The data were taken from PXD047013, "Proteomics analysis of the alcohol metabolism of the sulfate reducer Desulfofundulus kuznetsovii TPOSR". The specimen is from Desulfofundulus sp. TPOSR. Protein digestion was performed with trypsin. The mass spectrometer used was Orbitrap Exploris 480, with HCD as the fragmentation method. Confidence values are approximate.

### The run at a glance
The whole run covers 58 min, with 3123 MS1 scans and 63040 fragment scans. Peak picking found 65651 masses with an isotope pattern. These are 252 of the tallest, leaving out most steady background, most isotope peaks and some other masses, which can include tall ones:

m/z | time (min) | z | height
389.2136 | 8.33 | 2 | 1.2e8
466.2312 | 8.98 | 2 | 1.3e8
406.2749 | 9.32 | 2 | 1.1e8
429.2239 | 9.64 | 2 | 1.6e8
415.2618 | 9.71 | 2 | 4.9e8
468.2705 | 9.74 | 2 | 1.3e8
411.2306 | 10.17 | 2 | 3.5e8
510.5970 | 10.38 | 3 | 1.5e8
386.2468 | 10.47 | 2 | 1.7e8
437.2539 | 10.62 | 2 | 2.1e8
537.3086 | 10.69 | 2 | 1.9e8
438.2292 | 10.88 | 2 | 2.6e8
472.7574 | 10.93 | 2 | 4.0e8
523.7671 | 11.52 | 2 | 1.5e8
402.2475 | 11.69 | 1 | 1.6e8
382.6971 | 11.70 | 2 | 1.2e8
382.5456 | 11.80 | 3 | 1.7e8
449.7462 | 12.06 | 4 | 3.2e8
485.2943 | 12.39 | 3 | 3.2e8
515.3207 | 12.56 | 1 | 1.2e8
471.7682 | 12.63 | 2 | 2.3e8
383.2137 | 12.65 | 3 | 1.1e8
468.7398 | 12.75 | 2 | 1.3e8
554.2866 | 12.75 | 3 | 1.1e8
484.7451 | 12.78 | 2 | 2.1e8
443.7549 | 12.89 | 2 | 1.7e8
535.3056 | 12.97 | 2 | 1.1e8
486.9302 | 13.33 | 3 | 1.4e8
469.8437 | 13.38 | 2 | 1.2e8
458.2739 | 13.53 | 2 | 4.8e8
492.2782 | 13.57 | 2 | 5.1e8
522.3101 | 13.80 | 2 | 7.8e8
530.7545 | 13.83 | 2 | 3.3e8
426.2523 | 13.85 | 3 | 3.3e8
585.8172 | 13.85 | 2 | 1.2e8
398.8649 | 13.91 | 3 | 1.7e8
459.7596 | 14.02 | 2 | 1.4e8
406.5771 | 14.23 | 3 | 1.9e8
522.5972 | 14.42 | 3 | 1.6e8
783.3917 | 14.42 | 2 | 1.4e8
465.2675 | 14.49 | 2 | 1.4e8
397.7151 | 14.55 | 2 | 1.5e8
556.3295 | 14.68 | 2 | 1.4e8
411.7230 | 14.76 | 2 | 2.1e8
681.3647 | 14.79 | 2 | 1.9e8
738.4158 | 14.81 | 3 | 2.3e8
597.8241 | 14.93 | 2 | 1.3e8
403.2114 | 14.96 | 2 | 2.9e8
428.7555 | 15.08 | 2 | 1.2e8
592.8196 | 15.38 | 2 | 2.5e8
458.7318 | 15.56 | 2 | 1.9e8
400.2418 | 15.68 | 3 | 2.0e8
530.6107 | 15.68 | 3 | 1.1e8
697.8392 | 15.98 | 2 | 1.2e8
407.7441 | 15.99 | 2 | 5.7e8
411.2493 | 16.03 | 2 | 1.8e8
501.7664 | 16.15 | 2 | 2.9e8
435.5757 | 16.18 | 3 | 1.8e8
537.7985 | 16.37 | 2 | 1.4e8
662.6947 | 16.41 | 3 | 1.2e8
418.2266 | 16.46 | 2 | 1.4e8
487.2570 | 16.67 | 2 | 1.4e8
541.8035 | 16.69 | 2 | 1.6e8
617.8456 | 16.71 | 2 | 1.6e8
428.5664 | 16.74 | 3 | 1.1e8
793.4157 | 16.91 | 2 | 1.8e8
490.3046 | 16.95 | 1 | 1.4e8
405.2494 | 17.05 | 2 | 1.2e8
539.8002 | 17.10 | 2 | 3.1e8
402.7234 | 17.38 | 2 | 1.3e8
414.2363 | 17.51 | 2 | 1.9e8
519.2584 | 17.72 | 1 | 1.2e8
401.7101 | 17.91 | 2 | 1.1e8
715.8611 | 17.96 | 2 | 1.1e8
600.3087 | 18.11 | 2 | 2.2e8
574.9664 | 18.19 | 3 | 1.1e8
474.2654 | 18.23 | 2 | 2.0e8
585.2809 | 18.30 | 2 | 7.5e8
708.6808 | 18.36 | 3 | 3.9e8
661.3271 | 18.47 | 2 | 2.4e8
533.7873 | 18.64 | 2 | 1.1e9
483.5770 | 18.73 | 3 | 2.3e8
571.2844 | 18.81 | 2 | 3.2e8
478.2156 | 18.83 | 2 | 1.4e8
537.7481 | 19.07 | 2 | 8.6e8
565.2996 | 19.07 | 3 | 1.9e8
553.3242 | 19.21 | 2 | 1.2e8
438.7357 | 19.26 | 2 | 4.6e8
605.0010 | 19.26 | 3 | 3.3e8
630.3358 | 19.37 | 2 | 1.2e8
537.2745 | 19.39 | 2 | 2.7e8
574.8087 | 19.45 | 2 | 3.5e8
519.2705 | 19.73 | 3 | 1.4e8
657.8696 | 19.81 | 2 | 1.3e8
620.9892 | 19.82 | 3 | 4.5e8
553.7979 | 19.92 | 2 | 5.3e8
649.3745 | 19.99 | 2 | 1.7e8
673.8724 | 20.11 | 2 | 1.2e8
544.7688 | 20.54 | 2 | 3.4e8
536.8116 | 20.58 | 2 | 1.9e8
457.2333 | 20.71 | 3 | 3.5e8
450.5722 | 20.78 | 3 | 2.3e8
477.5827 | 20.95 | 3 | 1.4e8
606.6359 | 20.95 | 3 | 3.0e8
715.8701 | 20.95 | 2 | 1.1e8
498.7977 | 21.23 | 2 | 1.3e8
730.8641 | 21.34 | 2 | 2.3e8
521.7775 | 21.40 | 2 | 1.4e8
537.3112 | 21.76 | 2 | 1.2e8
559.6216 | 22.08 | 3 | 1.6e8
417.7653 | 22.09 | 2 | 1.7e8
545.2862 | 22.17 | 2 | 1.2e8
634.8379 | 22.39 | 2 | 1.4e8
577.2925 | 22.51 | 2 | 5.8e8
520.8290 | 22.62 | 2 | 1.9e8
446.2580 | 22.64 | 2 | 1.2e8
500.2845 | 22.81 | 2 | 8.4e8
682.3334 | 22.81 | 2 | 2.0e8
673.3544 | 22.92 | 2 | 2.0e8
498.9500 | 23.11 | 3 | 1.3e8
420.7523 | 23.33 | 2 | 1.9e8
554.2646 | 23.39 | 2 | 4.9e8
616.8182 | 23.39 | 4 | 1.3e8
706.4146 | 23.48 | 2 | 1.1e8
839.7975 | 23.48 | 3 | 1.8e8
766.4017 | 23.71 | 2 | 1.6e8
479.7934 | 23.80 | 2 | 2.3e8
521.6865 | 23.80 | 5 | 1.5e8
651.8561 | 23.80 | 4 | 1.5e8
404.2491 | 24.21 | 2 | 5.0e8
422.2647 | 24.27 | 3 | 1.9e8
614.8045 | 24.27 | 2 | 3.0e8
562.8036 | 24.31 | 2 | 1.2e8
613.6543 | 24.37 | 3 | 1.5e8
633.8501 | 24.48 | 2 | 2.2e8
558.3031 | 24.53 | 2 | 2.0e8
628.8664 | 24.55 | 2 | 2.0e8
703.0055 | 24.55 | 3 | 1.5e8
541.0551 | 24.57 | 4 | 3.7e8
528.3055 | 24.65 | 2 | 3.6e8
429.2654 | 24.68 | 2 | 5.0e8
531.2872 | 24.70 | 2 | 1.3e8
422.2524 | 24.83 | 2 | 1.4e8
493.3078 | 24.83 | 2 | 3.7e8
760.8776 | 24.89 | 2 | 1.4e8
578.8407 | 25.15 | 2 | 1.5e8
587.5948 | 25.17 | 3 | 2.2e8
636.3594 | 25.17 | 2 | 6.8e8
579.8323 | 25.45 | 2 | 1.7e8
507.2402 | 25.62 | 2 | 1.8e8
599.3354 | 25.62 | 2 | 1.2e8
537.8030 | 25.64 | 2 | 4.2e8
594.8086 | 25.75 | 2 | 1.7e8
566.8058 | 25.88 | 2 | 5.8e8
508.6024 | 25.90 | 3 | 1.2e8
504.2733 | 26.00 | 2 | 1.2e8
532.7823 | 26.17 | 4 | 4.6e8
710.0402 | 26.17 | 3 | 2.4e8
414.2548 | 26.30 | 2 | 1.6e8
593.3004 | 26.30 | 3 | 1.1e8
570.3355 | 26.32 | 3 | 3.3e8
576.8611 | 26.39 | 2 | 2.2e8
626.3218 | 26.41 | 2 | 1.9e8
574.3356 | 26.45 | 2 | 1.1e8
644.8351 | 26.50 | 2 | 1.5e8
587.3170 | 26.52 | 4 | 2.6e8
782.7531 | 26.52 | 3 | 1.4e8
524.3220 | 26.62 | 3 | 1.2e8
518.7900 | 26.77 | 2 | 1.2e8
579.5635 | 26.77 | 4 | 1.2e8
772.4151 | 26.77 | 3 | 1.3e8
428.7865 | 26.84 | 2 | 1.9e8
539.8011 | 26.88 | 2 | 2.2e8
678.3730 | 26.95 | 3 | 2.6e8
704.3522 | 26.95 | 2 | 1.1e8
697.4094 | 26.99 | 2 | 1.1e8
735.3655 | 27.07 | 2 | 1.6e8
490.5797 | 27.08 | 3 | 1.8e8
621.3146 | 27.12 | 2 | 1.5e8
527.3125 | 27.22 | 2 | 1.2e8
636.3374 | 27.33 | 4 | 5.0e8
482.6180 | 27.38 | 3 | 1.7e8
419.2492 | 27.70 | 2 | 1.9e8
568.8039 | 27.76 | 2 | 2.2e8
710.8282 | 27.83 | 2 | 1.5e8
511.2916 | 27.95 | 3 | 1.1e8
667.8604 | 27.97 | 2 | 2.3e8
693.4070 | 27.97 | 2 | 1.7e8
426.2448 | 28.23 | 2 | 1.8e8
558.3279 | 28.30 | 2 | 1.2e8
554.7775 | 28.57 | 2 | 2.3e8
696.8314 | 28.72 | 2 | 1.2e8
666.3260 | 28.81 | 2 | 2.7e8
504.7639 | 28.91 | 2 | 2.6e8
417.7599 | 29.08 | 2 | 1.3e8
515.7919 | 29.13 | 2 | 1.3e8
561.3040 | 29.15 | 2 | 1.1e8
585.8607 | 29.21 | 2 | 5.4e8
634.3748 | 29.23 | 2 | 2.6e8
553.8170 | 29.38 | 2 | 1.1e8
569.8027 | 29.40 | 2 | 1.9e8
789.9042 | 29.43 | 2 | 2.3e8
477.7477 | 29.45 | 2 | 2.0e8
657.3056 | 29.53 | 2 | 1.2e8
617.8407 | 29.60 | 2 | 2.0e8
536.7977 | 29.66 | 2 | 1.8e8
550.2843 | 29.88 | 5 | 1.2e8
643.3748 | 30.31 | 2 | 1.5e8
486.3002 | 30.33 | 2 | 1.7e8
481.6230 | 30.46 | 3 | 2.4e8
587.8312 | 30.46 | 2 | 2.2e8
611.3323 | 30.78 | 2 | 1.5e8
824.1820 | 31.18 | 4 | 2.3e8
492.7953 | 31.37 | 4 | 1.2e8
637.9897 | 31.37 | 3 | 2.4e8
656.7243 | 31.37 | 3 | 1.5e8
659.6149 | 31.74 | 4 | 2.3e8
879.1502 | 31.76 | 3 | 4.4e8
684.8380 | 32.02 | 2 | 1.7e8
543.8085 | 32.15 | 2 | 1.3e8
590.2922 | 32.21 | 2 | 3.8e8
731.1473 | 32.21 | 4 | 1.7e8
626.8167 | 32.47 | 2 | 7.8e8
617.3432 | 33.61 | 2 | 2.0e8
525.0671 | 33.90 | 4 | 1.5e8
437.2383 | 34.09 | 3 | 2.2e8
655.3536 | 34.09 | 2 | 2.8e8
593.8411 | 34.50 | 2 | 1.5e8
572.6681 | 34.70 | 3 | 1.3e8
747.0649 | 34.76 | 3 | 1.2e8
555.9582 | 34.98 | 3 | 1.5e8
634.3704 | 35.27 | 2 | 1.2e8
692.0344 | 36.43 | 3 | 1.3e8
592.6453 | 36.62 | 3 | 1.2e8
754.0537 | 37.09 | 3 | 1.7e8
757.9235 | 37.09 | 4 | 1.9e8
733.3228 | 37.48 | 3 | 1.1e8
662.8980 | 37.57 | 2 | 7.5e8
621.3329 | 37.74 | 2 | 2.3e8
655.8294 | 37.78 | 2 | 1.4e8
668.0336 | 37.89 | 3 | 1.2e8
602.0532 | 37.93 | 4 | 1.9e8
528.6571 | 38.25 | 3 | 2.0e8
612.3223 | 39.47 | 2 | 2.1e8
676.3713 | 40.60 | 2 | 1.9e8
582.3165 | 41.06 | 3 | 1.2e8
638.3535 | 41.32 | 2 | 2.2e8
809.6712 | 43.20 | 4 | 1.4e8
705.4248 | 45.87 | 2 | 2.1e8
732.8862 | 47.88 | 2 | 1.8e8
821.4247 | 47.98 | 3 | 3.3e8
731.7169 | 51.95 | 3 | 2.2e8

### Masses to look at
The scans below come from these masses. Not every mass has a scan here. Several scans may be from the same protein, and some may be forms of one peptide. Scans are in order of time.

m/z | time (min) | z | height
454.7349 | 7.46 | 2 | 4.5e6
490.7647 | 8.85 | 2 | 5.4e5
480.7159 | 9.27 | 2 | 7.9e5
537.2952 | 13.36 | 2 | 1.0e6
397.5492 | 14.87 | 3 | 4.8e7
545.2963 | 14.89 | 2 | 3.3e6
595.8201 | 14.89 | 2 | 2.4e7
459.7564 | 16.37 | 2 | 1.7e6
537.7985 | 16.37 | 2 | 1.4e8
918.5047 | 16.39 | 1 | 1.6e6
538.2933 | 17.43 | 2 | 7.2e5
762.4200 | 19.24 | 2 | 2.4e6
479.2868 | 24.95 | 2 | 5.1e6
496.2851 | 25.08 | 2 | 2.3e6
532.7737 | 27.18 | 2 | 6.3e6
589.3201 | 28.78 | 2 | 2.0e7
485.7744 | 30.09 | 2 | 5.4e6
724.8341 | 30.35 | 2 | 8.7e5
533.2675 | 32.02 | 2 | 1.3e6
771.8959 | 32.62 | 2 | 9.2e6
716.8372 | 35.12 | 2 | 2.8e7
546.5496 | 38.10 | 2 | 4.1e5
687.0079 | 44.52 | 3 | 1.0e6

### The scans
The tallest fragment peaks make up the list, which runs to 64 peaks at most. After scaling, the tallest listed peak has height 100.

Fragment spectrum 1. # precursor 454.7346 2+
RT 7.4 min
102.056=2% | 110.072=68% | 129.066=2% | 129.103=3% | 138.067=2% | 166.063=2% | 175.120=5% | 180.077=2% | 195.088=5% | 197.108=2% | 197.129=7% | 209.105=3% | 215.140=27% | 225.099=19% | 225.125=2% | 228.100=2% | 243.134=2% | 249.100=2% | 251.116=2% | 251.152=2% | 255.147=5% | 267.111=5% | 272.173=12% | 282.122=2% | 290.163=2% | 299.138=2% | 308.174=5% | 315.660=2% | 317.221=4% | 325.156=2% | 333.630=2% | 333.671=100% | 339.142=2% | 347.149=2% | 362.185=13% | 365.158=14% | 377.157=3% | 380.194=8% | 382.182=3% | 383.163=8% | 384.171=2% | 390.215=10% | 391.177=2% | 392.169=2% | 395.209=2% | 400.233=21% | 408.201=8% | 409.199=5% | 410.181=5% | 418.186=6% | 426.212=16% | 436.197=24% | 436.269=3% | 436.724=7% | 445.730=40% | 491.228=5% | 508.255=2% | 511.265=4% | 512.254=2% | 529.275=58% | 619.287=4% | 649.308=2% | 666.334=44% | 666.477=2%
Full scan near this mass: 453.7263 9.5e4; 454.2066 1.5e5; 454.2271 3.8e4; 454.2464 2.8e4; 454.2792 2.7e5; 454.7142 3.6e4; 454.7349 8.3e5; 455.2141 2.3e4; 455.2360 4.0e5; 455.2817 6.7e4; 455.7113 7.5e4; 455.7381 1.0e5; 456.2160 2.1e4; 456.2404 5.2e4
Putative peptide: EIHEQPR
Match confidence: very high
Also possible: n/a
Source protein: Glutamine--fructose-6-phosphate aminotransferase [isomerizing] (glmS, A0A1M6E4Q7, Desulfofundulus thermosubterraneus)
Peaks accounted for:
mz,ion
175.120,y1
272.173,y2
400.233,y3
529.275,y4
666.334,y5
333.671,y5++
390.215,y6++
243.134,b2
380.194,b3
255.147,y2-NH3
511.265,y4-H2O
649.308,y5-NH3
325.156,y5-NH3++
225.125,b2-H2O
362.185,b3-H2O
491.228,b4-H2O
619.287,b5-H2O
102.056,a1
215.140,a2
445.730,parent-H2O++
249.100,int HE-H2O
251.152,int IH
267.111,int HE
508.255,int IHEQ
110.072,immonium H

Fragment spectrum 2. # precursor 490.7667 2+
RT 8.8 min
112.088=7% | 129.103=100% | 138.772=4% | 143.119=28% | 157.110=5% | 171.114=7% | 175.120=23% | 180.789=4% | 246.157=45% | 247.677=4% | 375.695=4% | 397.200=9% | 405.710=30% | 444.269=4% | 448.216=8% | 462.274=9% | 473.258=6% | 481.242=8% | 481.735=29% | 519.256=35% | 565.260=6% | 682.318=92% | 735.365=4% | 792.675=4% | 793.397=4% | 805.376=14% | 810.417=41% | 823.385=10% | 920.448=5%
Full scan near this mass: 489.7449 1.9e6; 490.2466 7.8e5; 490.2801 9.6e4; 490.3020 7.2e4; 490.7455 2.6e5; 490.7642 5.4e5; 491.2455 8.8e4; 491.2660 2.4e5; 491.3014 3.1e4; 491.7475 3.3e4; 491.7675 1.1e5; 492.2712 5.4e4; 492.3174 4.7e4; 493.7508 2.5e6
Putative peptide: AVKYASDAR
Match confidence: very high
Also possible: n/a
Source protein: Glutamate synthase domain-containing protein 2 (SAMN02745219_02632, A0A1M6JKA8, Desulfofundulus thermosubterraneus)
Peaks accounted for:
mz,ion
175.120,y1
246.157,y2
448.216,y4
519.256,y5
682.318,y6
810.417,y7
405.710,y7++
171.114,b2
462.274,b4
735.365,b7
157.110,y1-H2O
397.200,y7-NH3++
143.119,a2
112.088,immonium R-NH3

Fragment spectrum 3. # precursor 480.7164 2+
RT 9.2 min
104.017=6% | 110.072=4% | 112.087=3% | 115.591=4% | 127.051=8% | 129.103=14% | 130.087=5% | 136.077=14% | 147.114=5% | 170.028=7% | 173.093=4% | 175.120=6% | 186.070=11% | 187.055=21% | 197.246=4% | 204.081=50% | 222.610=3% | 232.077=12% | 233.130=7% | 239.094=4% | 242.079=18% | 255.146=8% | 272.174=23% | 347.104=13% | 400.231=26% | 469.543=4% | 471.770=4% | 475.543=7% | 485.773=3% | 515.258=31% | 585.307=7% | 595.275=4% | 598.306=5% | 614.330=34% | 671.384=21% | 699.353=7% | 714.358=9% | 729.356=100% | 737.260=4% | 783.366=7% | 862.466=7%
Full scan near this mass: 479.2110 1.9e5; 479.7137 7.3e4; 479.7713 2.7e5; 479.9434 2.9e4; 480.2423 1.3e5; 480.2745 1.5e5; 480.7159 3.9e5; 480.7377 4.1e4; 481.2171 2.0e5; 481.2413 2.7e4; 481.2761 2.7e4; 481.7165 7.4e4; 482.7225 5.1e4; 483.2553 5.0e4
Putative peptide: GC(+71.04)DVDQPR
Match confidence: very high
Also possible: n/a
Source protein: Glutamine--fructose-6-phosphate aminotransferase [isomerizing] (glmS, A0A1M6E4Q7, Desulfofundulus thermosubterraneus)
Peaks accounted for:
mz,ion
175.120,y1
272.174,y2
400.231,y3
515.258,y4
614.330,y5
729.356,y6
232.077,b2
347.104,b3
255.146,y2-NH3
204.081,a2
112.087,immonium R-NH3

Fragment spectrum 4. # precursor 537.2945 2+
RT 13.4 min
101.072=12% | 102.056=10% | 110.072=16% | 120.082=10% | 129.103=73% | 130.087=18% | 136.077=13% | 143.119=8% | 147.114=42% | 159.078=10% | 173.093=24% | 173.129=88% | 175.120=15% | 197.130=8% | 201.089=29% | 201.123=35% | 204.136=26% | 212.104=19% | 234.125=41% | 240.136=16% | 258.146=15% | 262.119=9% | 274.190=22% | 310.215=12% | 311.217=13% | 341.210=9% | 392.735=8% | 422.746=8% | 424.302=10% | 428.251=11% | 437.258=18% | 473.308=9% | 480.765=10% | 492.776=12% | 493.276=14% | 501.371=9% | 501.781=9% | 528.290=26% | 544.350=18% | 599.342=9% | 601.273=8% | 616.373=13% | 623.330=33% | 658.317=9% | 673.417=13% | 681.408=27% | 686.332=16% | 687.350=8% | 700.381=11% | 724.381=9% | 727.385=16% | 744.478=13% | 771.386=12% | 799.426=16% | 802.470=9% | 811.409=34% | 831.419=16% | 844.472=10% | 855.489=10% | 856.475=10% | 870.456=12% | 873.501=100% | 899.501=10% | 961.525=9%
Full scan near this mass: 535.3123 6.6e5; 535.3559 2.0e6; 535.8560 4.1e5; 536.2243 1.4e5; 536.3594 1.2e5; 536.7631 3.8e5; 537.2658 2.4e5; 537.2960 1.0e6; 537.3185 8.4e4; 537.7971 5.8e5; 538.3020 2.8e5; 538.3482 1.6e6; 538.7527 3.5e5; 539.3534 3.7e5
Putative peptide: GTAYHAGLVGK
Match confidence: very high
Also possible: n/a
Source protein: Glutamine--fructose-6-phosphate aminotransferase [isomerizing] (glmS, A0A1M6E4Q7, Desulfofundulus thermosubterraneus)
Peaks accounted for:
mz,ion
147.114,y1
204.136,y2
473.308,y5
544.350,y6
681.408,y7
341.210,y7++
844.472,y8
422.746,y8++
159.078,b2
601.273,b6
771.386,b8
870.456,b9
129.103,y1-H2O
130.087,y1-NH3
212.104,b3-H2O
528.290,parent-H2O++
110.072,immonium H
136.077,immonium Y

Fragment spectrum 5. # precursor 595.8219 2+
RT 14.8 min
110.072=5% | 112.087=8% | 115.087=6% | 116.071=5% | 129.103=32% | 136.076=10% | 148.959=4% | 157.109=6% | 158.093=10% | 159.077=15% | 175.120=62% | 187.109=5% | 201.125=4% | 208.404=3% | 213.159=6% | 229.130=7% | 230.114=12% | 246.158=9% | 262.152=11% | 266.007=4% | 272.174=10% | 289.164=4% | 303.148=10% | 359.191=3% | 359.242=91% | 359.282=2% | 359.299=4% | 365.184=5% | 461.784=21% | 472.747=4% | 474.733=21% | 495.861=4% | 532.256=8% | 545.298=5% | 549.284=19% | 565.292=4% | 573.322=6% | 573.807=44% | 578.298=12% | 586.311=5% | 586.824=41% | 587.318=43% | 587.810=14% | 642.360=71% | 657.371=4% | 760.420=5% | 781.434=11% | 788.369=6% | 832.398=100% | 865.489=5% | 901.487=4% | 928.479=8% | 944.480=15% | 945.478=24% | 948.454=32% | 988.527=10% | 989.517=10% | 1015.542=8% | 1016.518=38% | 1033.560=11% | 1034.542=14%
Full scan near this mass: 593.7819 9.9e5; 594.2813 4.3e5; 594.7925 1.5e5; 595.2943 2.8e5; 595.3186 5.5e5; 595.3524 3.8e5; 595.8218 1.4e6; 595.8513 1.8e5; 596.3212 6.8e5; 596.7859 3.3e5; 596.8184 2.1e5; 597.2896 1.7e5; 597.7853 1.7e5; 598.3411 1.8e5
Putative peptide: TGAYRPADLAR
Match confidence: very high
Also possible: n/a
Source protein: Glutamate synthase domain-containing protein 2 (SAMN02745219_02632, A0A1M6JKA8, Desulfofundulus thermosubterraneus)
Peaks accounted for:
mz,ion
175.120,y1
246.158,y2
359.242,y3
642.360,y6
159.077,b2
230.114,b3
549.284,b5
359.191,b7++
832.398,b8
945.478,b9
1016.518,b10
157.109,y1-H2O
158.093,y1-NH3
229.130,y2-NH3
781.434,y7-NH3
1015.542,y9-NH3
532.256,b5-NH3
988.527,a10
112.087,immonium R-NH3
136.076,immonium Y

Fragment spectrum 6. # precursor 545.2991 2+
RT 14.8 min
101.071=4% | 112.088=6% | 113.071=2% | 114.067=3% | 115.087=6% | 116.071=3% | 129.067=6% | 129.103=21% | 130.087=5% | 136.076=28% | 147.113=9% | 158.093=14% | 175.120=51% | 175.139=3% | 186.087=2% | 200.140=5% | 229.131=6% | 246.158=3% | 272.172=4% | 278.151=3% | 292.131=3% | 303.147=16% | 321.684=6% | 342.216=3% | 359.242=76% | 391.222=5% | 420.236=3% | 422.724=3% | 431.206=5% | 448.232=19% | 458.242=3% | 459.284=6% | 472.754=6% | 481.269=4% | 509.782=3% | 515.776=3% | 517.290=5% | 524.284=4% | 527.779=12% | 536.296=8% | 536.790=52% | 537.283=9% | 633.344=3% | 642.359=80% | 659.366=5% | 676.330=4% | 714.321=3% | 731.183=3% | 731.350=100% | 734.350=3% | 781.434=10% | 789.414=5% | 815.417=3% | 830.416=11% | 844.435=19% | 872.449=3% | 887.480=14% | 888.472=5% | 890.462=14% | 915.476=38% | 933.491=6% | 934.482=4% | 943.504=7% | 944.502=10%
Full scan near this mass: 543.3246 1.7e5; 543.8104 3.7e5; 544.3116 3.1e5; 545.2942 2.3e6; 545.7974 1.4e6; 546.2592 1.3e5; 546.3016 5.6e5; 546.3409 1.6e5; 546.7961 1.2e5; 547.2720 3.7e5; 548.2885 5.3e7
Relative to scan 5, this peptide measures about 101.05 Da lighter. The two peak together, so the shorter may have broken off the longer in the ion source. The peaks in common include scan 5's y1, y2, y3 and y6. Moved by the same mass: scan 5's b3 to 129.067 (b2 here), b5 to 448.232 (b4 here), b8 to 731.350 (b7 here), b9 to 844.435 (b8 here), b10 to 915.476 (b9 here).
Putative peptide: GAYRPADLAR
Match confidence: very high
Also possible: n/a
Source protein: Glutamate synthase domain-containing protein 2 (SAMN02745219_02632, A0A1M6JKA8, Desulfofundulus thermosubterraneus)
Peaks accounted for:
mz,ion
175.120,y1
246.158,y2
359.242,y3
642.359,y6
321.684,y6++
481.269,y8++
129.067,b2
292.131,b3
448.232,b4
731.350,b7
844.435,b8
422.724,b8++
915.476,b9
458.242,b9++
158.093,y1-NH3
229.131,y2-NH3
342.216,y3-NH3
781.434,y7-NH3
391.222,y7-NH3++
944.502,y8-NH3
472.754,y8-NH3++
431.206,b4-NH3
714.321,b7-NH3
101.071,a2
420.236,a4
887.480,a9
536.296,parent-H2O++
112.088,immonium R-NH3
136.076,immonium Y

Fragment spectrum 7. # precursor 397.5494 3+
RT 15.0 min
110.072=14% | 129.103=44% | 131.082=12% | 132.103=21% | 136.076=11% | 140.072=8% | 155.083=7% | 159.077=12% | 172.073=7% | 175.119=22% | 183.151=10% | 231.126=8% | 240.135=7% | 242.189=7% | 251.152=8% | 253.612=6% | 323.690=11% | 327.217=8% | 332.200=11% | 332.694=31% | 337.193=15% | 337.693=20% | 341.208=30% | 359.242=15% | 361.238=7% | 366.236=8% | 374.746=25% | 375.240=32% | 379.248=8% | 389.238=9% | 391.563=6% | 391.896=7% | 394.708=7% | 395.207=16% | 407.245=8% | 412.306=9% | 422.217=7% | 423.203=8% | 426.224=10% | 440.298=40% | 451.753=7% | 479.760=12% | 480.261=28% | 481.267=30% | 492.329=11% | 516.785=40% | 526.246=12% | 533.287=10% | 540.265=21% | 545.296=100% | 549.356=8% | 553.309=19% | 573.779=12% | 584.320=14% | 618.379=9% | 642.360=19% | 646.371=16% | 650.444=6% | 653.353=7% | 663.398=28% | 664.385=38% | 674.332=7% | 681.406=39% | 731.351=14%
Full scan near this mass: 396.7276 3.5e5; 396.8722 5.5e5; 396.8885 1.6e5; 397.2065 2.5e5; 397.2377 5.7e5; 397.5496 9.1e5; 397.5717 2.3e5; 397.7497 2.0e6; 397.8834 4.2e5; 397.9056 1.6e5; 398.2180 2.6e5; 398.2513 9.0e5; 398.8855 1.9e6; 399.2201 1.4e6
Same neutral mass as scan 5, in a different charge state and at about the same time. Shared peaks include that scan's b2, y1, y3 and y6.
Putative peptide: TGAYRPADLAR
Match confidence: very high
Also possible: n/a
Source protein: Glutamate synthase domain-containing protein 2 (SAMN02745219_02632, A0A1M6JKA8, Desulfofundulus thermosubterraneus)
Peaks accounted for:
mz,ion
175.119,y1
359.242,y3
642.360,y6
481.267,y8++
516.785,y9++
159.077,b2
131.082,a2
136.076,immonium Y
Probably mixed in: RGLLPLNHNR (3+, m/z 397.24): b3 327.217, y3 426.224, b4 440.298, y4 540.265, y5 653.353

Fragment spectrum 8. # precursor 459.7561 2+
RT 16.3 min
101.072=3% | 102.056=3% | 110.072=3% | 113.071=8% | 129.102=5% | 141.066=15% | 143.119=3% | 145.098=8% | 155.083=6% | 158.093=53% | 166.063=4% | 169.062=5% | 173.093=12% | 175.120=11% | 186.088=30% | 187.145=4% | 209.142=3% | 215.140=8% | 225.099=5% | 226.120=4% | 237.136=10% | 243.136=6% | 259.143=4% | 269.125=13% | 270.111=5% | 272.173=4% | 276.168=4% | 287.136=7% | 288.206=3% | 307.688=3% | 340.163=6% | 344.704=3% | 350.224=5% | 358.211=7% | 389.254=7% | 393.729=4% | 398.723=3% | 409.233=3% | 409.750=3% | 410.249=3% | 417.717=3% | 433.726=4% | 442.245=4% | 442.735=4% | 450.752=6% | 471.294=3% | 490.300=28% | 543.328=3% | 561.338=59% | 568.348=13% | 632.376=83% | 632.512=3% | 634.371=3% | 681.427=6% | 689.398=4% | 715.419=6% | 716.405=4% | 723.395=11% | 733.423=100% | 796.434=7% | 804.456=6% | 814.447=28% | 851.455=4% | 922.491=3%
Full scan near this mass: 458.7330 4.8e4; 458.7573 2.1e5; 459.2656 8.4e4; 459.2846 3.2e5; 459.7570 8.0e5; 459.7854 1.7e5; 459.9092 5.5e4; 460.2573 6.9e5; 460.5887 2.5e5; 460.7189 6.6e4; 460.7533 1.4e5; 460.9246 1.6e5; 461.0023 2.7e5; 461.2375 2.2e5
Putative peptide: NATAATLTR
Match confidence: very high
Also possible: n/a
Source protein: Glutamate synthase domain-containing protein 2 (SAMN02745219_02632, A0A1M6JKA8, Desulfofundulus thermosubterraneus)
Peaks accounted for:
mz,ion
175.120,y1
276.168,y2
389.254,y3
490.300,y4
561.338,y5
632.376,y6
733.423,y7
804.456,y8
186.088,b2
287.136,b3
543.328,y5-H2O
307.688,y6-H2O++
715.419,y7-H2O
358.211,y7-H2O++
393.729,y8-H2O++
169.062,b2-NH3
269.125,b3-H2O
270.111,b3-NH3
340.163,b4-H2O
158.093,a2
259.143,a3
450.752,parent-H2O++
145.098,int AT-CO
155.083,int AT-H2O
173.093,int AT
187.145,int TL-CO
215.140,int TL

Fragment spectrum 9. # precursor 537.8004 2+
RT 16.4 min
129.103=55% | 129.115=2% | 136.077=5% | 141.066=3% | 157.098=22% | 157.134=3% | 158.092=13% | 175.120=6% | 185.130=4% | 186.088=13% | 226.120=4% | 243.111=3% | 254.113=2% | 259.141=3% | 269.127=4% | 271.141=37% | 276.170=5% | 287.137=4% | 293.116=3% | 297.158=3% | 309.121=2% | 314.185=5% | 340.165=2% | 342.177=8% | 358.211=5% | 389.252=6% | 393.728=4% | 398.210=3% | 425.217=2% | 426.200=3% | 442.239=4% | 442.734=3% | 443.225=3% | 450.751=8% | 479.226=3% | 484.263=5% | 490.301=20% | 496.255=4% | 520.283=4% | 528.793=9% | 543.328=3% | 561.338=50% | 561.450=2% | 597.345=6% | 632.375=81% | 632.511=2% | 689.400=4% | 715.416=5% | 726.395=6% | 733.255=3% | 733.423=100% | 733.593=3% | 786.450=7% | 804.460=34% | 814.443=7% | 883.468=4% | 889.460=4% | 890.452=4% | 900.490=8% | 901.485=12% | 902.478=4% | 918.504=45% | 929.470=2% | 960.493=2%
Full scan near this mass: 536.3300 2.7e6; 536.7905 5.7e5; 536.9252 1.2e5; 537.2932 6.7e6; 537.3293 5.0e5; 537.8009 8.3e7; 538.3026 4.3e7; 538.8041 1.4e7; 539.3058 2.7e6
Compared with scan 8, this peptide measures about 156.09 Da heavier. The two peak together, so the shorter may have broken off the longer in the ion source. Shared peaks include scan 8's y1, y2, y3, y4, y5, y6, y7 and y8. Moved by the same mass: scan 8's b2 to 342.177 (b4 here), b3 to 443.225 (b5 here).
Putative peptide: GVNATAATLTR
Match confidence: very high
Also possible: n/a
Source protein: Glutamate synthase domain-containing protein 2 (SAMN02745219_02632, A0A1M6JKA8, Desulfofundulus thermosubterraneus)
Peaks accounted for:
mz,ion
175.120,y1
276.170,y2
389.252,y3
490.301,y4
561.338,y5
632.375,y6
733.423,y7
804.460,y8
918.504,y9
157.098,b2
271.141,b3
342.177,b4
443.225,b5
900.490,b10
158.092,y1-NH3
259.141,y2-NH3
543.328,y5-H2O
715.416,y7-H2O
358.211,y7-H2O++
786.450,y8-H2O
393.728,y8-H2O++
901.485,y9-NH3
450.751,y9-H2O++
254.113,b3-NH3
425.217,b5-H2O
426.200,b5-NH3
496.255,b6-H2O
129.103,a2
314.185,a4
528.793,parent-H2O++
186.088,int NA
269.127,int NAT-H2O
287.137,int NAT
129.115,immonium R
Probably mixed in: LAYEIAHTR (2+, m/z 537.29): b2 185.130, y4 484.263, y5 597.345, y6 726.395, y7 889.460, y8 960.493

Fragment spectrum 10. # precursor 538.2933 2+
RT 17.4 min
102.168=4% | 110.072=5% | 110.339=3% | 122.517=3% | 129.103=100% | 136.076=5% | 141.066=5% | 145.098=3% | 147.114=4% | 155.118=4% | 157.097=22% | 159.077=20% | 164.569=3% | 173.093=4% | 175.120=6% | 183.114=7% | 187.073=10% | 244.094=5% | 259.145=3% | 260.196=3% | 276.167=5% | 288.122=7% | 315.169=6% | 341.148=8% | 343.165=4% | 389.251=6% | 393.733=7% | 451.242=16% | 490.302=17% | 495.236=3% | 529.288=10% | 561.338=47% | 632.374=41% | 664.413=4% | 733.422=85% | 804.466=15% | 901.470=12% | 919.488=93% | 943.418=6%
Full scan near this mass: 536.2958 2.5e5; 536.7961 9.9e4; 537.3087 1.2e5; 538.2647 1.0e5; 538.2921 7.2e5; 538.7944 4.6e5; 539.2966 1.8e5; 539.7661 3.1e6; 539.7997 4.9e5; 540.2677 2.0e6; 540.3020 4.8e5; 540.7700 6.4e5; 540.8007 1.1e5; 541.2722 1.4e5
Relative to scan 9, this peptide measures about 0.99 Da heavier. Shared peaks include scan 9's y1, y2, y3, y4, y5, y6, y7 and y8. Shifted by that mass: scan 9's b4 to 343.165, b10 to 901.470, y9 to 919.488.
Putative peptide: GVN(+0.98)ATAATLTR
Match confidence: very high
Also possible: n/a
Source protein: Glutamate synthase domain-containing protein 2 (SAMN02745219_02632, A0A1M6JKA8, Desulfofundulus thermosubterraneus)
Peaks accounted for:
mz,ion
175.120,y1
276.167,y2
389.251,y3
490.302,y4
561.338,y5
632.374,y6
733.422,y7
804.466,y8
919.488,y9
157.097,b2
343.165,b4
901.470,b10
393.733,y8-H2O++
451.242,y9-H2O++
129.103,a2
315.169,a4
529.288,parent-H2O++
145.098,int AT-CO
159.077,int N(+0.98)A-CO
173.093,int AT
187.073,int N(+0.98)A
288.122,int N(+0.98)AT

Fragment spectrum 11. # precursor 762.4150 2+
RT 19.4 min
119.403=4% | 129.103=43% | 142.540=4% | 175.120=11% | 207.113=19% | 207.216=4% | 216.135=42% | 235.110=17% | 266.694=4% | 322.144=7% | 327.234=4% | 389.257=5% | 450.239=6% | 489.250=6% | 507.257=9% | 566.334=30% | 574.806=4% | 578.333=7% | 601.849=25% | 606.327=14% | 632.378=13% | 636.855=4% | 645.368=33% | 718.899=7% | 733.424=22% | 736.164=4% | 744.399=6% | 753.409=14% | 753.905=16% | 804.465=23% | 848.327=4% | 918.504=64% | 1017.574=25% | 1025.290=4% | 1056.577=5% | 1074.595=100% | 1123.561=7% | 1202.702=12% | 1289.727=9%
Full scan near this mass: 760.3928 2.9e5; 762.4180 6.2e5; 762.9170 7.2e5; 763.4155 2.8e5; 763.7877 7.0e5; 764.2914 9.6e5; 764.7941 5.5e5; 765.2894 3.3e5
Compared with scan 9, the neutral mass is about 449.23 Da heavier. Shared peaks include scan 9's y1, y3, y6, y7, y8 and y9. Shifted by that mass: that scan's b2 to 606.327 (b6 here).
Putative peptide: SFSKGVNATAATLTR
Match confidence: very high
Also possible: n/a
Source protein: Glutamate synthase domain-containing protein 2 (SAMN02745219_02632, A0A1M6JKA8, Desulfofundulus thermosubterraneus)
Peaks accounted for:
mz,ion
175.120,y1
389.257,y3
632.378,y6
733.424,y7
804.465,y8
918.504,y9
1017.574,y10
1074.595,y11
1202.702,y12
601.849,y12++
1289.727,y13
645.368,y13++
718.899,y14++
235.110,b2
322.144,b3
450.239,b4
507.257,b5
606.327,b6
1056.577,y11-H2O
636.855,y13-NH3++
489.250,b5-H2O
207.113,a2
578.333,a6
753.409,parent-H2O++
753.905,parent-NH3++
216.135,int SK

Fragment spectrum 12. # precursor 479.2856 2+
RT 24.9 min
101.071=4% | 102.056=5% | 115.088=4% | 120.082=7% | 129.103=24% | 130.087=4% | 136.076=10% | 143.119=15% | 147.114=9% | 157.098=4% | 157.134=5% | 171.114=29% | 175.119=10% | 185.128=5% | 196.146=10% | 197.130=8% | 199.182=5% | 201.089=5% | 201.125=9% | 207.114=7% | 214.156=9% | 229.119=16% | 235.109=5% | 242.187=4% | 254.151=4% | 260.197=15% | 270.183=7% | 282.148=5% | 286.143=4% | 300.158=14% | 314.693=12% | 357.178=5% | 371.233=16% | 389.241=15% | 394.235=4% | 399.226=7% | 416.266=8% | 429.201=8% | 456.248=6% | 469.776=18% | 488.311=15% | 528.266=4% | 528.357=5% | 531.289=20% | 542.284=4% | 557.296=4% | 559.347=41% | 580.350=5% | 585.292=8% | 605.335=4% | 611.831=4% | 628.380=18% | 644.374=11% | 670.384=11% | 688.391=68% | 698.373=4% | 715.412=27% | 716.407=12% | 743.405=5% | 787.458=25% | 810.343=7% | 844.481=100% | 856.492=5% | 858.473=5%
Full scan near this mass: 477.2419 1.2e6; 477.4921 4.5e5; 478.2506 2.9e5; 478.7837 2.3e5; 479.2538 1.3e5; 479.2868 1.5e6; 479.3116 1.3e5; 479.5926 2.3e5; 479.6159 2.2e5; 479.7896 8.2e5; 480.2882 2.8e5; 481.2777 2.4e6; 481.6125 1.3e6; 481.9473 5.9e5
Putative peptide: LGVEAVELK
Match confidence: very high
Also possible: n/a
Source protein: Glutamate synthase domain-containing protein 2 (SAMN02745219_02632, A0A1M6JKA8, Desulfofundulus thermosubterraneus)
Peaks accounted for:
mz,ion
147.114,y1
260.197,y2
389.241,y3
488.311,y4
559.347,y5
688.391,y6
787.458,y7
394.235,y7++
844.481,y8
171.114,b2
270.183,b3
399.226,b4
698.373,b7
129.103,y1-H2O
130.087,y1-NH3
371.233,y3-H2O
670.384,y6-H2O
143.119,a2
242.187,a3
157.098,int GV
201.089,int EA
201.125,int VE-CO
229.119,int VE
282.148,int VEA-H2O
286.143,int GVE
300.158,int VEA
357.178,int GVEA
429.201,int EAVE
102.056,immonium E

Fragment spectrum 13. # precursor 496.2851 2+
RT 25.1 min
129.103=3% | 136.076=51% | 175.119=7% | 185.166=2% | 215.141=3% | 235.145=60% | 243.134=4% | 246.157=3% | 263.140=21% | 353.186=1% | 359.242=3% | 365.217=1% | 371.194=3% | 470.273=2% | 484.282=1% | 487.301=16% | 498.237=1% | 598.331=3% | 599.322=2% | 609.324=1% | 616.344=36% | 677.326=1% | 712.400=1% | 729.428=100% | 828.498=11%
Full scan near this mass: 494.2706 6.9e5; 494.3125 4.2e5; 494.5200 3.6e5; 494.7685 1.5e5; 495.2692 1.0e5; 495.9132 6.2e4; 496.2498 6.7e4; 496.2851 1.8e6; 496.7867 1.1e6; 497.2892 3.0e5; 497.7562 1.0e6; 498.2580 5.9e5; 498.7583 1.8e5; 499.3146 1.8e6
Putative peptide: YVIEQLAR
Match confidence: moderate
Also possible: YVLEQLAR, very low
The I/L forms fit the peaks equally well.
Source protein: Glutamine--fructose-6-phosphate aminotransferase [isomerizing] (glmS, A0A1M6E4Q7, Desulfofundulus thermosubterraneus)
Peaks accounted for, taking the likeliest candidate:
mz,ion
175.119,y1
246.157,y2
359.242,y3
487.301,y4
616.344,y5
729.428,y6
365.217,y6++
828.498,y7
263.140,b2
470.273,y4-NH3
598.331,y5-H2O
599.322,y5-NH3
712.400,y6-NH3
235.145,a2
215.141,int IE-CO
243.134,int IE
353.186,int IEQ-H2O
371.194,int IEQ
484.282,int IEQL
136.076,immonium Y

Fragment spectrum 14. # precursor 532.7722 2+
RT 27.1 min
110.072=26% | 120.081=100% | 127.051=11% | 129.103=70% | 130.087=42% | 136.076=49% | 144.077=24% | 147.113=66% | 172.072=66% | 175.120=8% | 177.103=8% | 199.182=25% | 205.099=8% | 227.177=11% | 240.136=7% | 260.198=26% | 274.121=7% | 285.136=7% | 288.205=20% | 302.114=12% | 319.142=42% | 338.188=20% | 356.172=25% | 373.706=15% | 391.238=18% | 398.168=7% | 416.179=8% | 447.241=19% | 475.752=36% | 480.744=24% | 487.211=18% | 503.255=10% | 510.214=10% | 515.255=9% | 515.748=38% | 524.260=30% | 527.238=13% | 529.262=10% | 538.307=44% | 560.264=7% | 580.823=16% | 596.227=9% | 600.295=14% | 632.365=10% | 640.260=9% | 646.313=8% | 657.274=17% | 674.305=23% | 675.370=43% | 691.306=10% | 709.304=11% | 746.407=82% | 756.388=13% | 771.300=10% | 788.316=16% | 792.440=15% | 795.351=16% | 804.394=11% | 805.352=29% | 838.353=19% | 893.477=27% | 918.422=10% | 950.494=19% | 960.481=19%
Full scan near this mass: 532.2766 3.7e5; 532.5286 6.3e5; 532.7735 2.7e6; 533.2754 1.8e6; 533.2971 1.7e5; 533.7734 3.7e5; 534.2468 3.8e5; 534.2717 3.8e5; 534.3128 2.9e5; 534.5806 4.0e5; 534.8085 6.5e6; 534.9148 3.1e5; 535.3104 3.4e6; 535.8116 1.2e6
Putative peptide: NGFAHFMLK
Match confidence: very high
Also possible: n/a
Source protein: Glutamine--fructose-6-phosphate aminotransferase [isomerizing] (glmS, A0A1M6E4Q7, Desulfofundulus thermosubterraneus)
Peaks accounted for:
mz,ion
147.113,y1
260.198,y2
391.238,y3
538.307,y4
675.370,y5
338.188,y5++
746.407,y6
373.706,y6++
893.477,y7
447.241,y7++
950.494,y8
475.752,y8++
172.072,b2
319.142,b3
527.238,b5
674.305,b6
805.352,b7
129.103,y1-H2O
130.087,y1-NH3
302.114,b3-NH3
510.214,b5-NH3
657.274,b6-NH3
788.316,b7-NH3
144.077,a2
646.313,a6
524.260,parent-NH3++
177.103,int GF-CO
205.099,int GF
285.136,int HF
356.172,int FAH
416.179,int HFM
487.211,int AHFM
529.262,int HFML
110.072,immonium H
120.081,immonium F

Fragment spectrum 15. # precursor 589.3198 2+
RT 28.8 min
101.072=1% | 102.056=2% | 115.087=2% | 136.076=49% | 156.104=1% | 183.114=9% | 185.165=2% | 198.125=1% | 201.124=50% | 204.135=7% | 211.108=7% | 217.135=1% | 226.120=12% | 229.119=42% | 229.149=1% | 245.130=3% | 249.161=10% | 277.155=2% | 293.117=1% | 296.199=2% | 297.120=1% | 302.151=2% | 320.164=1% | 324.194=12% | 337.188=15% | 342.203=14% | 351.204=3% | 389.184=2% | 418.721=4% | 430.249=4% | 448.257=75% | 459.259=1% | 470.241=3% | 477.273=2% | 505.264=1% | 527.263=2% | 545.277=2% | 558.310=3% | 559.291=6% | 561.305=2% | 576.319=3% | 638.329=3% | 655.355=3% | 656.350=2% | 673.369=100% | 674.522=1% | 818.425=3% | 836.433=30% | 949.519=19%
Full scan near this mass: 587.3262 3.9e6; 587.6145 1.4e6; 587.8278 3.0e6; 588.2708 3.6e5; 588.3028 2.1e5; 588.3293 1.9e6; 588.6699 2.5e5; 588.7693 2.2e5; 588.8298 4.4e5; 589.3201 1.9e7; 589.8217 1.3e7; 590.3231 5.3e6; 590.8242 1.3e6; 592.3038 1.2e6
Putative peptide: EVLYPQPFGK
Match confidence: very high
Also possible: n/a
Source protein: Glutamate synthase domain-containing protein 2 (SAMN02745219_02632, A0A1M6JKA8, Desulfofundulus thermosubterraneus)
Peaks accounted for:
mz,ion
204.135,y2
351.204,y3
448.257,y4
576.319,y5
673.369,y6
337.188,y6++
836.433,y7
418.721,y7++
949.519,y8
229.119,b2
342.203,b3
505.264,b4
430.249,y4-H2O
559.291,y5-NH3
211.108,b2-H2O
324.194,b3-H2O
102.056,a1
201.124,a2
477.273,a4
198.125,int PQ-CO
217.135,int PF-CO
226.120,int PQ
245.130,int PF
249.161,int LY-CO
277.155,int LY
302.151,int PFG
389.184,int YPQ
470.241,int PQPF
527.263,int PQPFG
101.072,immonium Q
136.076,immonium Y

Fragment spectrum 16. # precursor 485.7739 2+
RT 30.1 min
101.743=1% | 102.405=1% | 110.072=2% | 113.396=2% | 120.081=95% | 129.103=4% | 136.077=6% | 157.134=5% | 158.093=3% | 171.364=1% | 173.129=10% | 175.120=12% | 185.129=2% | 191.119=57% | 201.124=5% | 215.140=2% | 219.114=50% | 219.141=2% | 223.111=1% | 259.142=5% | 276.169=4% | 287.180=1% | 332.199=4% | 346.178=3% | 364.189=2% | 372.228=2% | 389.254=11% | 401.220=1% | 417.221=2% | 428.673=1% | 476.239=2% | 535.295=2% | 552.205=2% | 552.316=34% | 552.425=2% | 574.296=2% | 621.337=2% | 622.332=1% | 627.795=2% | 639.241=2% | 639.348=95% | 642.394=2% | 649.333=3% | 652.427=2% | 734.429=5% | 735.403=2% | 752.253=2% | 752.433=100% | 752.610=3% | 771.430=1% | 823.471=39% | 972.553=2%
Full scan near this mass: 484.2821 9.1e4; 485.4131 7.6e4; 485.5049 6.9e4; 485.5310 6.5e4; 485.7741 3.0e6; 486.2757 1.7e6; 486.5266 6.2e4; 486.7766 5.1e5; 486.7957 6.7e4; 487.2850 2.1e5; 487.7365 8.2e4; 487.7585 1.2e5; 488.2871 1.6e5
Putative peptide: FALSYITR
Match confidence: very high
Also possible: n/a
Source protein: Glutamate synthase domain-containing protein 2 (SAMN02745219_02632, A0A1M6JKA8, Desulfofundulus thermosubterraneus)
Peaks accounted for:
mz,ion
175.120,y1
276.169,y2
389.254,y3
552.316,y4
639.348,y5
752.433,y6
823.471,y7
219.114,b2
332.199,b3
158.093,y1-NH3
259.142,y2-NH3
372.228,y3-NH3
535.295,y4-NH3
621.337,y5-H2O
734.429,y6-H2O
735.403,y6-NH3
401.220,b4-H2O
191.119,a2
157.134,int AL-CO
173.129,int LS-CO
185.129,int AL
201.124,int LS
215.140,int IT
346.178,int LSY-H2O
364.189,int LSY
120.081,immonium F
136.077,immonium Y

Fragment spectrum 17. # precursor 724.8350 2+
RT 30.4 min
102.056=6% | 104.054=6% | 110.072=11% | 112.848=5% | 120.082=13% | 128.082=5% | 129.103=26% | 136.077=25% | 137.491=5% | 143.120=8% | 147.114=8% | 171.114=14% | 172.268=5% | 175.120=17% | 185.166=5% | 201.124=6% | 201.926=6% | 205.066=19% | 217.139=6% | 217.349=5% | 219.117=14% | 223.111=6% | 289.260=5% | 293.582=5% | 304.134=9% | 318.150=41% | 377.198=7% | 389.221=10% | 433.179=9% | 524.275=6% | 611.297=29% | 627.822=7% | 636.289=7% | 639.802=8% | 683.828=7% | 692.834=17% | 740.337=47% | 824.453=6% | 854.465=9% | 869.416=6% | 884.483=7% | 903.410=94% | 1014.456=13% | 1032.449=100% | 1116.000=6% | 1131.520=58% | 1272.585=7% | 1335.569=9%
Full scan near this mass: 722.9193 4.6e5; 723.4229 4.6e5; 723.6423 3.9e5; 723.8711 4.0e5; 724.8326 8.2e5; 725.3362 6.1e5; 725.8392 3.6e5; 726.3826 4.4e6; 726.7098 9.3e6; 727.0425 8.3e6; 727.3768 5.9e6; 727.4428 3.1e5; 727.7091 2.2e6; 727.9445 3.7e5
Putative peptide: IGM(+15.99)VEYESFMAR
Match confidence: very high
Also possible: n/a
Source protein: Glutamate synthase domain-containing protein 2 (SAMN02745219_02632, A0A1M6JKA8, Desulfofundulus thermosubterraneus)
Peaks accounted for:
mz,ion
175.120,y1
377.198,y3
524.275,y4
611.297,y5
740.337,y6
903.410,y7
1032.449,y8
1131.520,y9
1335.569,y11
171.114,b2
318.150,b3
143.120,a2
692.834,parent-CH4SO++
205.066,int GM(+15.99)
304.134,int GM(+15.99)V
433.179,int GM(+15.99)VE
102.056,immonium E
104.054,immonium M
120.082,immonium F
136.077,immonium Y

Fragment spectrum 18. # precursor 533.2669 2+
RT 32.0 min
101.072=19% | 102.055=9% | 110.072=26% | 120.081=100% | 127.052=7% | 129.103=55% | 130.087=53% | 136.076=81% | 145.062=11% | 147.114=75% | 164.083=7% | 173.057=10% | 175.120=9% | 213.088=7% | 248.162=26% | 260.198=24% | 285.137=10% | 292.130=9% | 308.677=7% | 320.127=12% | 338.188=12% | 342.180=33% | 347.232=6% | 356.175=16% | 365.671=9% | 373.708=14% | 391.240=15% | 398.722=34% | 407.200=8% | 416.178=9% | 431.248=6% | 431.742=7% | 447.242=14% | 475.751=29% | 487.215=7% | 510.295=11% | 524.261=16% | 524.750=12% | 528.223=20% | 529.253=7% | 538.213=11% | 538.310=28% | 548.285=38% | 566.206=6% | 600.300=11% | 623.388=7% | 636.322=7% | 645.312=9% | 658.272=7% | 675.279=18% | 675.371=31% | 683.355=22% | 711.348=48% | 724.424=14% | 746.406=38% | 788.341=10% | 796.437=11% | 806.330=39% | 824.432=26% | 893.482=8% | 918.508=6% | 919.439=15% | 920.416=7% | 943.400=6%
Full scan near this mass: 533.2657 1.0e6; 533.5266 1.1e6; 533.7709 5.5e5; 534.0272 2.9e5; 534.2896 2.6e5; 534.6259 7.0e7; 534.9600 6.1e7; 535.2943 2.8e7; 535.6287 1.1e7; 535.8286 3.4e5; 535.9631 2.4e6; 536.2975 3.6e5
Against scan 14, the neutral mass is about 0.99 Da heavier. Recurring here: that scan's y4, y5, y5++, y6, y6++, y7, y7++ and y8++. Shifted by that mass: that scan's b2 to 173.057, b3 to 320.127, b5 to 528.223, b7 to 806.330.
Putative peptide: N(+0.98)GFAHFMLK
Match confidence: very high
Also possible: n/a
Source protein: Glutamine--fructose-6-phosphate aminotransferase [isomerizing] (glmS, A0A1M6E4Q7, Desulfofundulus thermosubterraneus)
Peaks accounted for:
mz,ion
147.114,y1
260.198,y2
391.240,y3
538.310,y4
675.371,y5
338.188,y5++
746.406,y6
373.708,y6++
893.482,y7
447.242,y7++
475.751,y8++
173.057,b2
320.127,b3
528.223,b5
806.330,b7
129.103,y1-H2O
130.087,y1-NH3
658.272,b6-NH3
145.062,a2
292.130,a3
524.261,parent-H2O++
524.750,parent-NH3++
285.137,int HF
356.175,int FAH
416.178,int HFM
487.215,int AHFM
110.072,immonium H
120.081,immonium F

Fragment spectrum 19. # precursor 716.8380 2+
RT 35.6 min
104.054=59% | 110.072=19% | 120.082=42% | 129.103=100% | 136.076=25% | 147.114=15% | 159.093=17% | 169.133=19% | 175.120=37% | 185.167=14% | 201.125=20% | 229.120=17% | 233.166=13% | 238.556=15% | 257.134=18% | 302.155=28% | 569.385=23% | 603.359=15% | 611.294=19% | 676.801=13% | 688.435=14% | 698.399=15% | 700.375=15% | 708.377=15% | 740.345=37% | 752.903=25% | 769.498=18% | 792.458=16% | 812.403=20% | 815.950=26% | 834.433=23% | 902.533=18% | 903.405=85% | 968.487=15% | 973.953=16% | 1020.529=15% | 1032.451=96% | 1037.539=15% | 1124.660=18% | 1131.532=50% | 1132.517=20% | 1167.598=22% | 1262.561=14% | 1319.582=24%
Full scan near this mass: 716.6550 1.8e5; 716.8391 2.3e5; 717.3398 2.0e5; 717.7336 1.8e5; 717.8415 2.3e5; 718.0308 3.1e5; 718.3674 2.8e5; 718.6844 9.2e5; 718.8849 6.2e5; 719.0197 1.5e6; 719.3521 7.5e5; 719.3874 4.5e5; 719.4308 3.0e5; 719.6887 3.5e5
Relative to scan 17, the neutral mass is about 15.99 Da lighter. Recurring here: that scan's y1, y5, y6, y7 and y8. Shifted by that mass: scan 17's b3 to 302.155, y11 to 1319.582.
Putative peptide: IGMVEYESFMAR
Match confidence: very high
Also possible: n/a
Source protein: Glutamate synthase domain-containing protein 2 (SAMN02745219_02632, A0A1M6JKA8, Desulfofundulus thermosubterraneus)
Peaks accounted for:
mz,ion
175.120,y1
611.294,y5
740.345,y6
903.405,y7
1032.451,y8
1262.561,y10
1319.582,y11
302.155,b3
201.125,int VE-CO
229.120,int VE
104.054,immonium M
120.082,immonium F
136.076,immonium Y

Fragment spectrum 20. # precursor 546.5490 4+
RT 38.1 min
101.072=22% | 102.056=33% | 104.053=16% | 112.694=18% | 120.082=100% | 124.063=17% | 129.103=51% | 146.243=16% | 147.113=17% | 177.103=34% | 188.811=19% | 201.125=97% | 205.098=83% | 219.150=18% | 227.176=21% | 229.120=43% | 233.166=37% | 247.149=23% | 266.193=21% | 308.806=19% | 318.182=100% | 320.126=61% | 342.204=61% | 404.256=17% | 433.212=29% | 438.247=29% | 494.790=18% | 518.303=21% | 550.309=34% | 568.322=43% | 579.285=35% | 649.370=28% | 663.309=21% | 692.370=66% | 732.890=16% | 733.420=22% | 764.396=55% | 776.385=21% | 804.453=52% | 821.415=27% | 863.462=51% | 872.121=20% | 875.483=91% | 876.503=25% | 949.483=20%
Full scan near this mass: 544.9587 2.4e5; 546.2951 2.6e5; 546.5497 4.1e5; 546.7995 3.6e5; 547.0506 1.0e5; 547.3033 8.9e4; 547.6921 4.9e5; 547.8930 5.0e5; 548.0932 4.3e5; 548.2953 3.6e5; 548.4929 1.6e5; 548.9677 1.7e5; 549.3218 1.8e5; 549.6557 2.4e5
Putative peptide: KYGE(+14.02)SLEQVFIAASELKEK
Match confidence: moderate
Also possible: K(+14.02)YGESLEQVFIAASELKEK, very low
The doubt is over which residue is modified.
Source protein: Glutamate synthase domain-containing protein 2 (SAMN02745219_02632, A0A1M6JKA8, Desulfofundulus thermosubterraneus)
Peaks accounted for, taking the likeliest candidate:
mz,ion
147.113,y1
404.256,y3
733.420,y6
804.453,y7
875.483,y8
438.247,y8++
494.790,y9++
568.322,y10++
579.285,b5
692.370,b6
821.415,b7
949.483,b8
129.103,y1-H2O
101.072,immonium Q
102.056,immonium E
120.082,immonium F

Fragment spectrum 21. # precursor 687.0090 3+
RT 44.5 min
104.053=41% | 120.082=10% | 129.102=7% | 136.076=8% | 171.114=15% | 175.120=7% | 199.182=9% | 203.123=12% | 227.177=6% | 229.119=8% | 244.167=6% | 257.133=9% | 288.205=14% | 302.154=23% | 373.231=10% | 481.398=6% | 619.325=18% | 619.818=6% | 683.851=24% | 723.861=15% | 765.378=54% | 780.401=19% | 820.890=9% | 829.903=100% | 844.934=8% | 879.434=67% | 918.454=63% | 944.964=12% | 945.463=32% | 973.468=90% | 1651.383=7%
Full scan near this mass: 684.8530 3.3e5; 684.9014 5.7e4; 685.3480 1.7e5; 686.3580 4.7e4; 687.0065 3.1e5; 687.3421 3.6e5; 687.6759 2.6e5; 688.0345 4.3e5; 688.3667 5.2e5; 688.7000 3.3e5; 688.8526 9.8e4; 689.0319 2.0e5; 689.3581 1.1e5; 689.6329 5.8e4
Putative peptide: IGMVEYESFMARVEELR
Match confidence: very high
Also possible: n/a
Source protein: Glutamate synthase domain-containing protein 2 (SAMN02745219_02632, A0A1M6JKA8, Desulfofundulus thermosubterraneus)
Peaks accounted for:
mz,ion
175.120,y1
288.205,y2
619.325,y10++
683.851,y11++
765.378,y12++
829.903,y13++
879.434,y14++
944.964,y15++
973.468,y16++
171.114,b2
302.154,b3
820.890,y13-H2O++
229.119,int VE
104.053,immonium M
120.082,immonium F
136.076,immonium Y

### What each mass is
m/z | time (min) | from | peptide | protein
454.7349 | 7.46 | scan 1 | EIHEQPR | glmS
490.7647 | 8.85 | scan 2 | AVKYASDAR | Glutamate synthase domain-containing protein 2 (A0A1M6JKA8)
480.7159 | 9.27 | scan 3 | GC(+71.04)DVDQPR | glmS
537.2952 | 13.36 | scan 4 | GTAYHAGLVGK | glmS
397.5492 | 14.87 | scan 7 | TGAYRPADLAR | Glutamate synthase domain-containing protein 2 (A0A1M6JKA8)
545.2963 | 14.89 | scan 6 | GAYRPADLAR | Glutamate synthase domain-containing protein 2 (A0A1M6JKA8)
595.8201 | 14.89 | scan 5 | TGAYRPADLAR | Glutamate synthase domain-containing protein 2 (A0A1M6JKA8)
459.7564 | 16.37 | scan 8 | NATAATLTR | Glutamate synthase domain-containing protein 2 (A0A1M6JKA8)
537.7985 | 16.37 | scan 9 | GVNATAATLTR | Glutamate synthase domain-containing protein 2 (A0A1M6JKA8)
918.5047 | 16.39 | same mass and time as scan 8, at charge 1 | NATAATLTR | Glutamate synthase domain-containing protein 2 (A0A1M6JKA8)
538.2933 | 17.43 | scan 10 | GVN(+0.98)ATAATLTR | Glutamate synthase domain-containing protein 2 (A0A1M6JKA8)
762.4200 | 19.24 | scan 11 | SFSKGVNATAATLTR | Glutamate synthase domain-containing protein 2 (A0A1M6JKA8)
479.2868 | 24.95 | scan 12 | LGVEAVELK | Glutamate synthase domain-containing protein 2 (A0A1M6JKA8)
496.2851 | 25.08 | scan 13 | YVIEQLAR (I or L uncertain) | glmS
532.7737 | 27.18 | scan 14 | NGFAHFMLK | glmS
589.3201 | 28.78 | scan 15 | EVLYPQPFGK | Glutamate synthase domain-containing protein 2 (A0A1M6JKA8)
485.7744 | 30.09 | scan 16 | FALSYITR | Glutamate synthase domain-containing protein 2 (A0A1M6JKA8)
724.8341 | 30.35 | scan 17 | IGM(+15.99)VEYESFMAR | Glutamate synthase domain-containing protein 2 (A0A1M6JKA8)
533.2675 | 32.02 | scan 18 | N(+0.98)GFAHFMLK | glmS
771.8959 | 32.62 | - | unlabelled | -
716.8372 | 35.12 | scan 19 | IGMVEYESFMAR | Glutamate synthase domain-containing protein 2 (A0A1M6JKA8)
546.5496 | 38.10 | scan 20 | KYGE(+14.02)SLEQVFIAASELKEK (site uncertain) | Glutamate synthase domain-containing protein 2 (A0A1M6JKA8)
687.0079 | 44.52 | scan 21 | IGMVEYESFMARVEELR | Glutamate synthase domain-containing protein 2 (A0A1M6JKA8)

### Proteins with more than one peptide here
- Scans 1, 3, 4, 13, 14 and 18: 5 peptides of Glutamine--fructose-6-phosphate aminotransferase [isomerizing] (glmS, A0A1M6E4Q7, Desulfofundulus thermosubterraneus). These scans cover residues 246-261, 302-320 and 593-600 of its 609 residues.
- Scans 2, 5, 6, 7, 8, 9, 10, 11, 12, 15, 16, 17, 19, 20 and 21: 12 peptides of Glutamate synthase domain-containing protein 2 (SAMN02745219_02632, A0A1M6JKA8, Desulfofundulus thermosubterraneus). These scans cover residues 2-16, 52-61, 212-220, 277-293, 304-323, 432-450 and 487-494 of its 526 residues.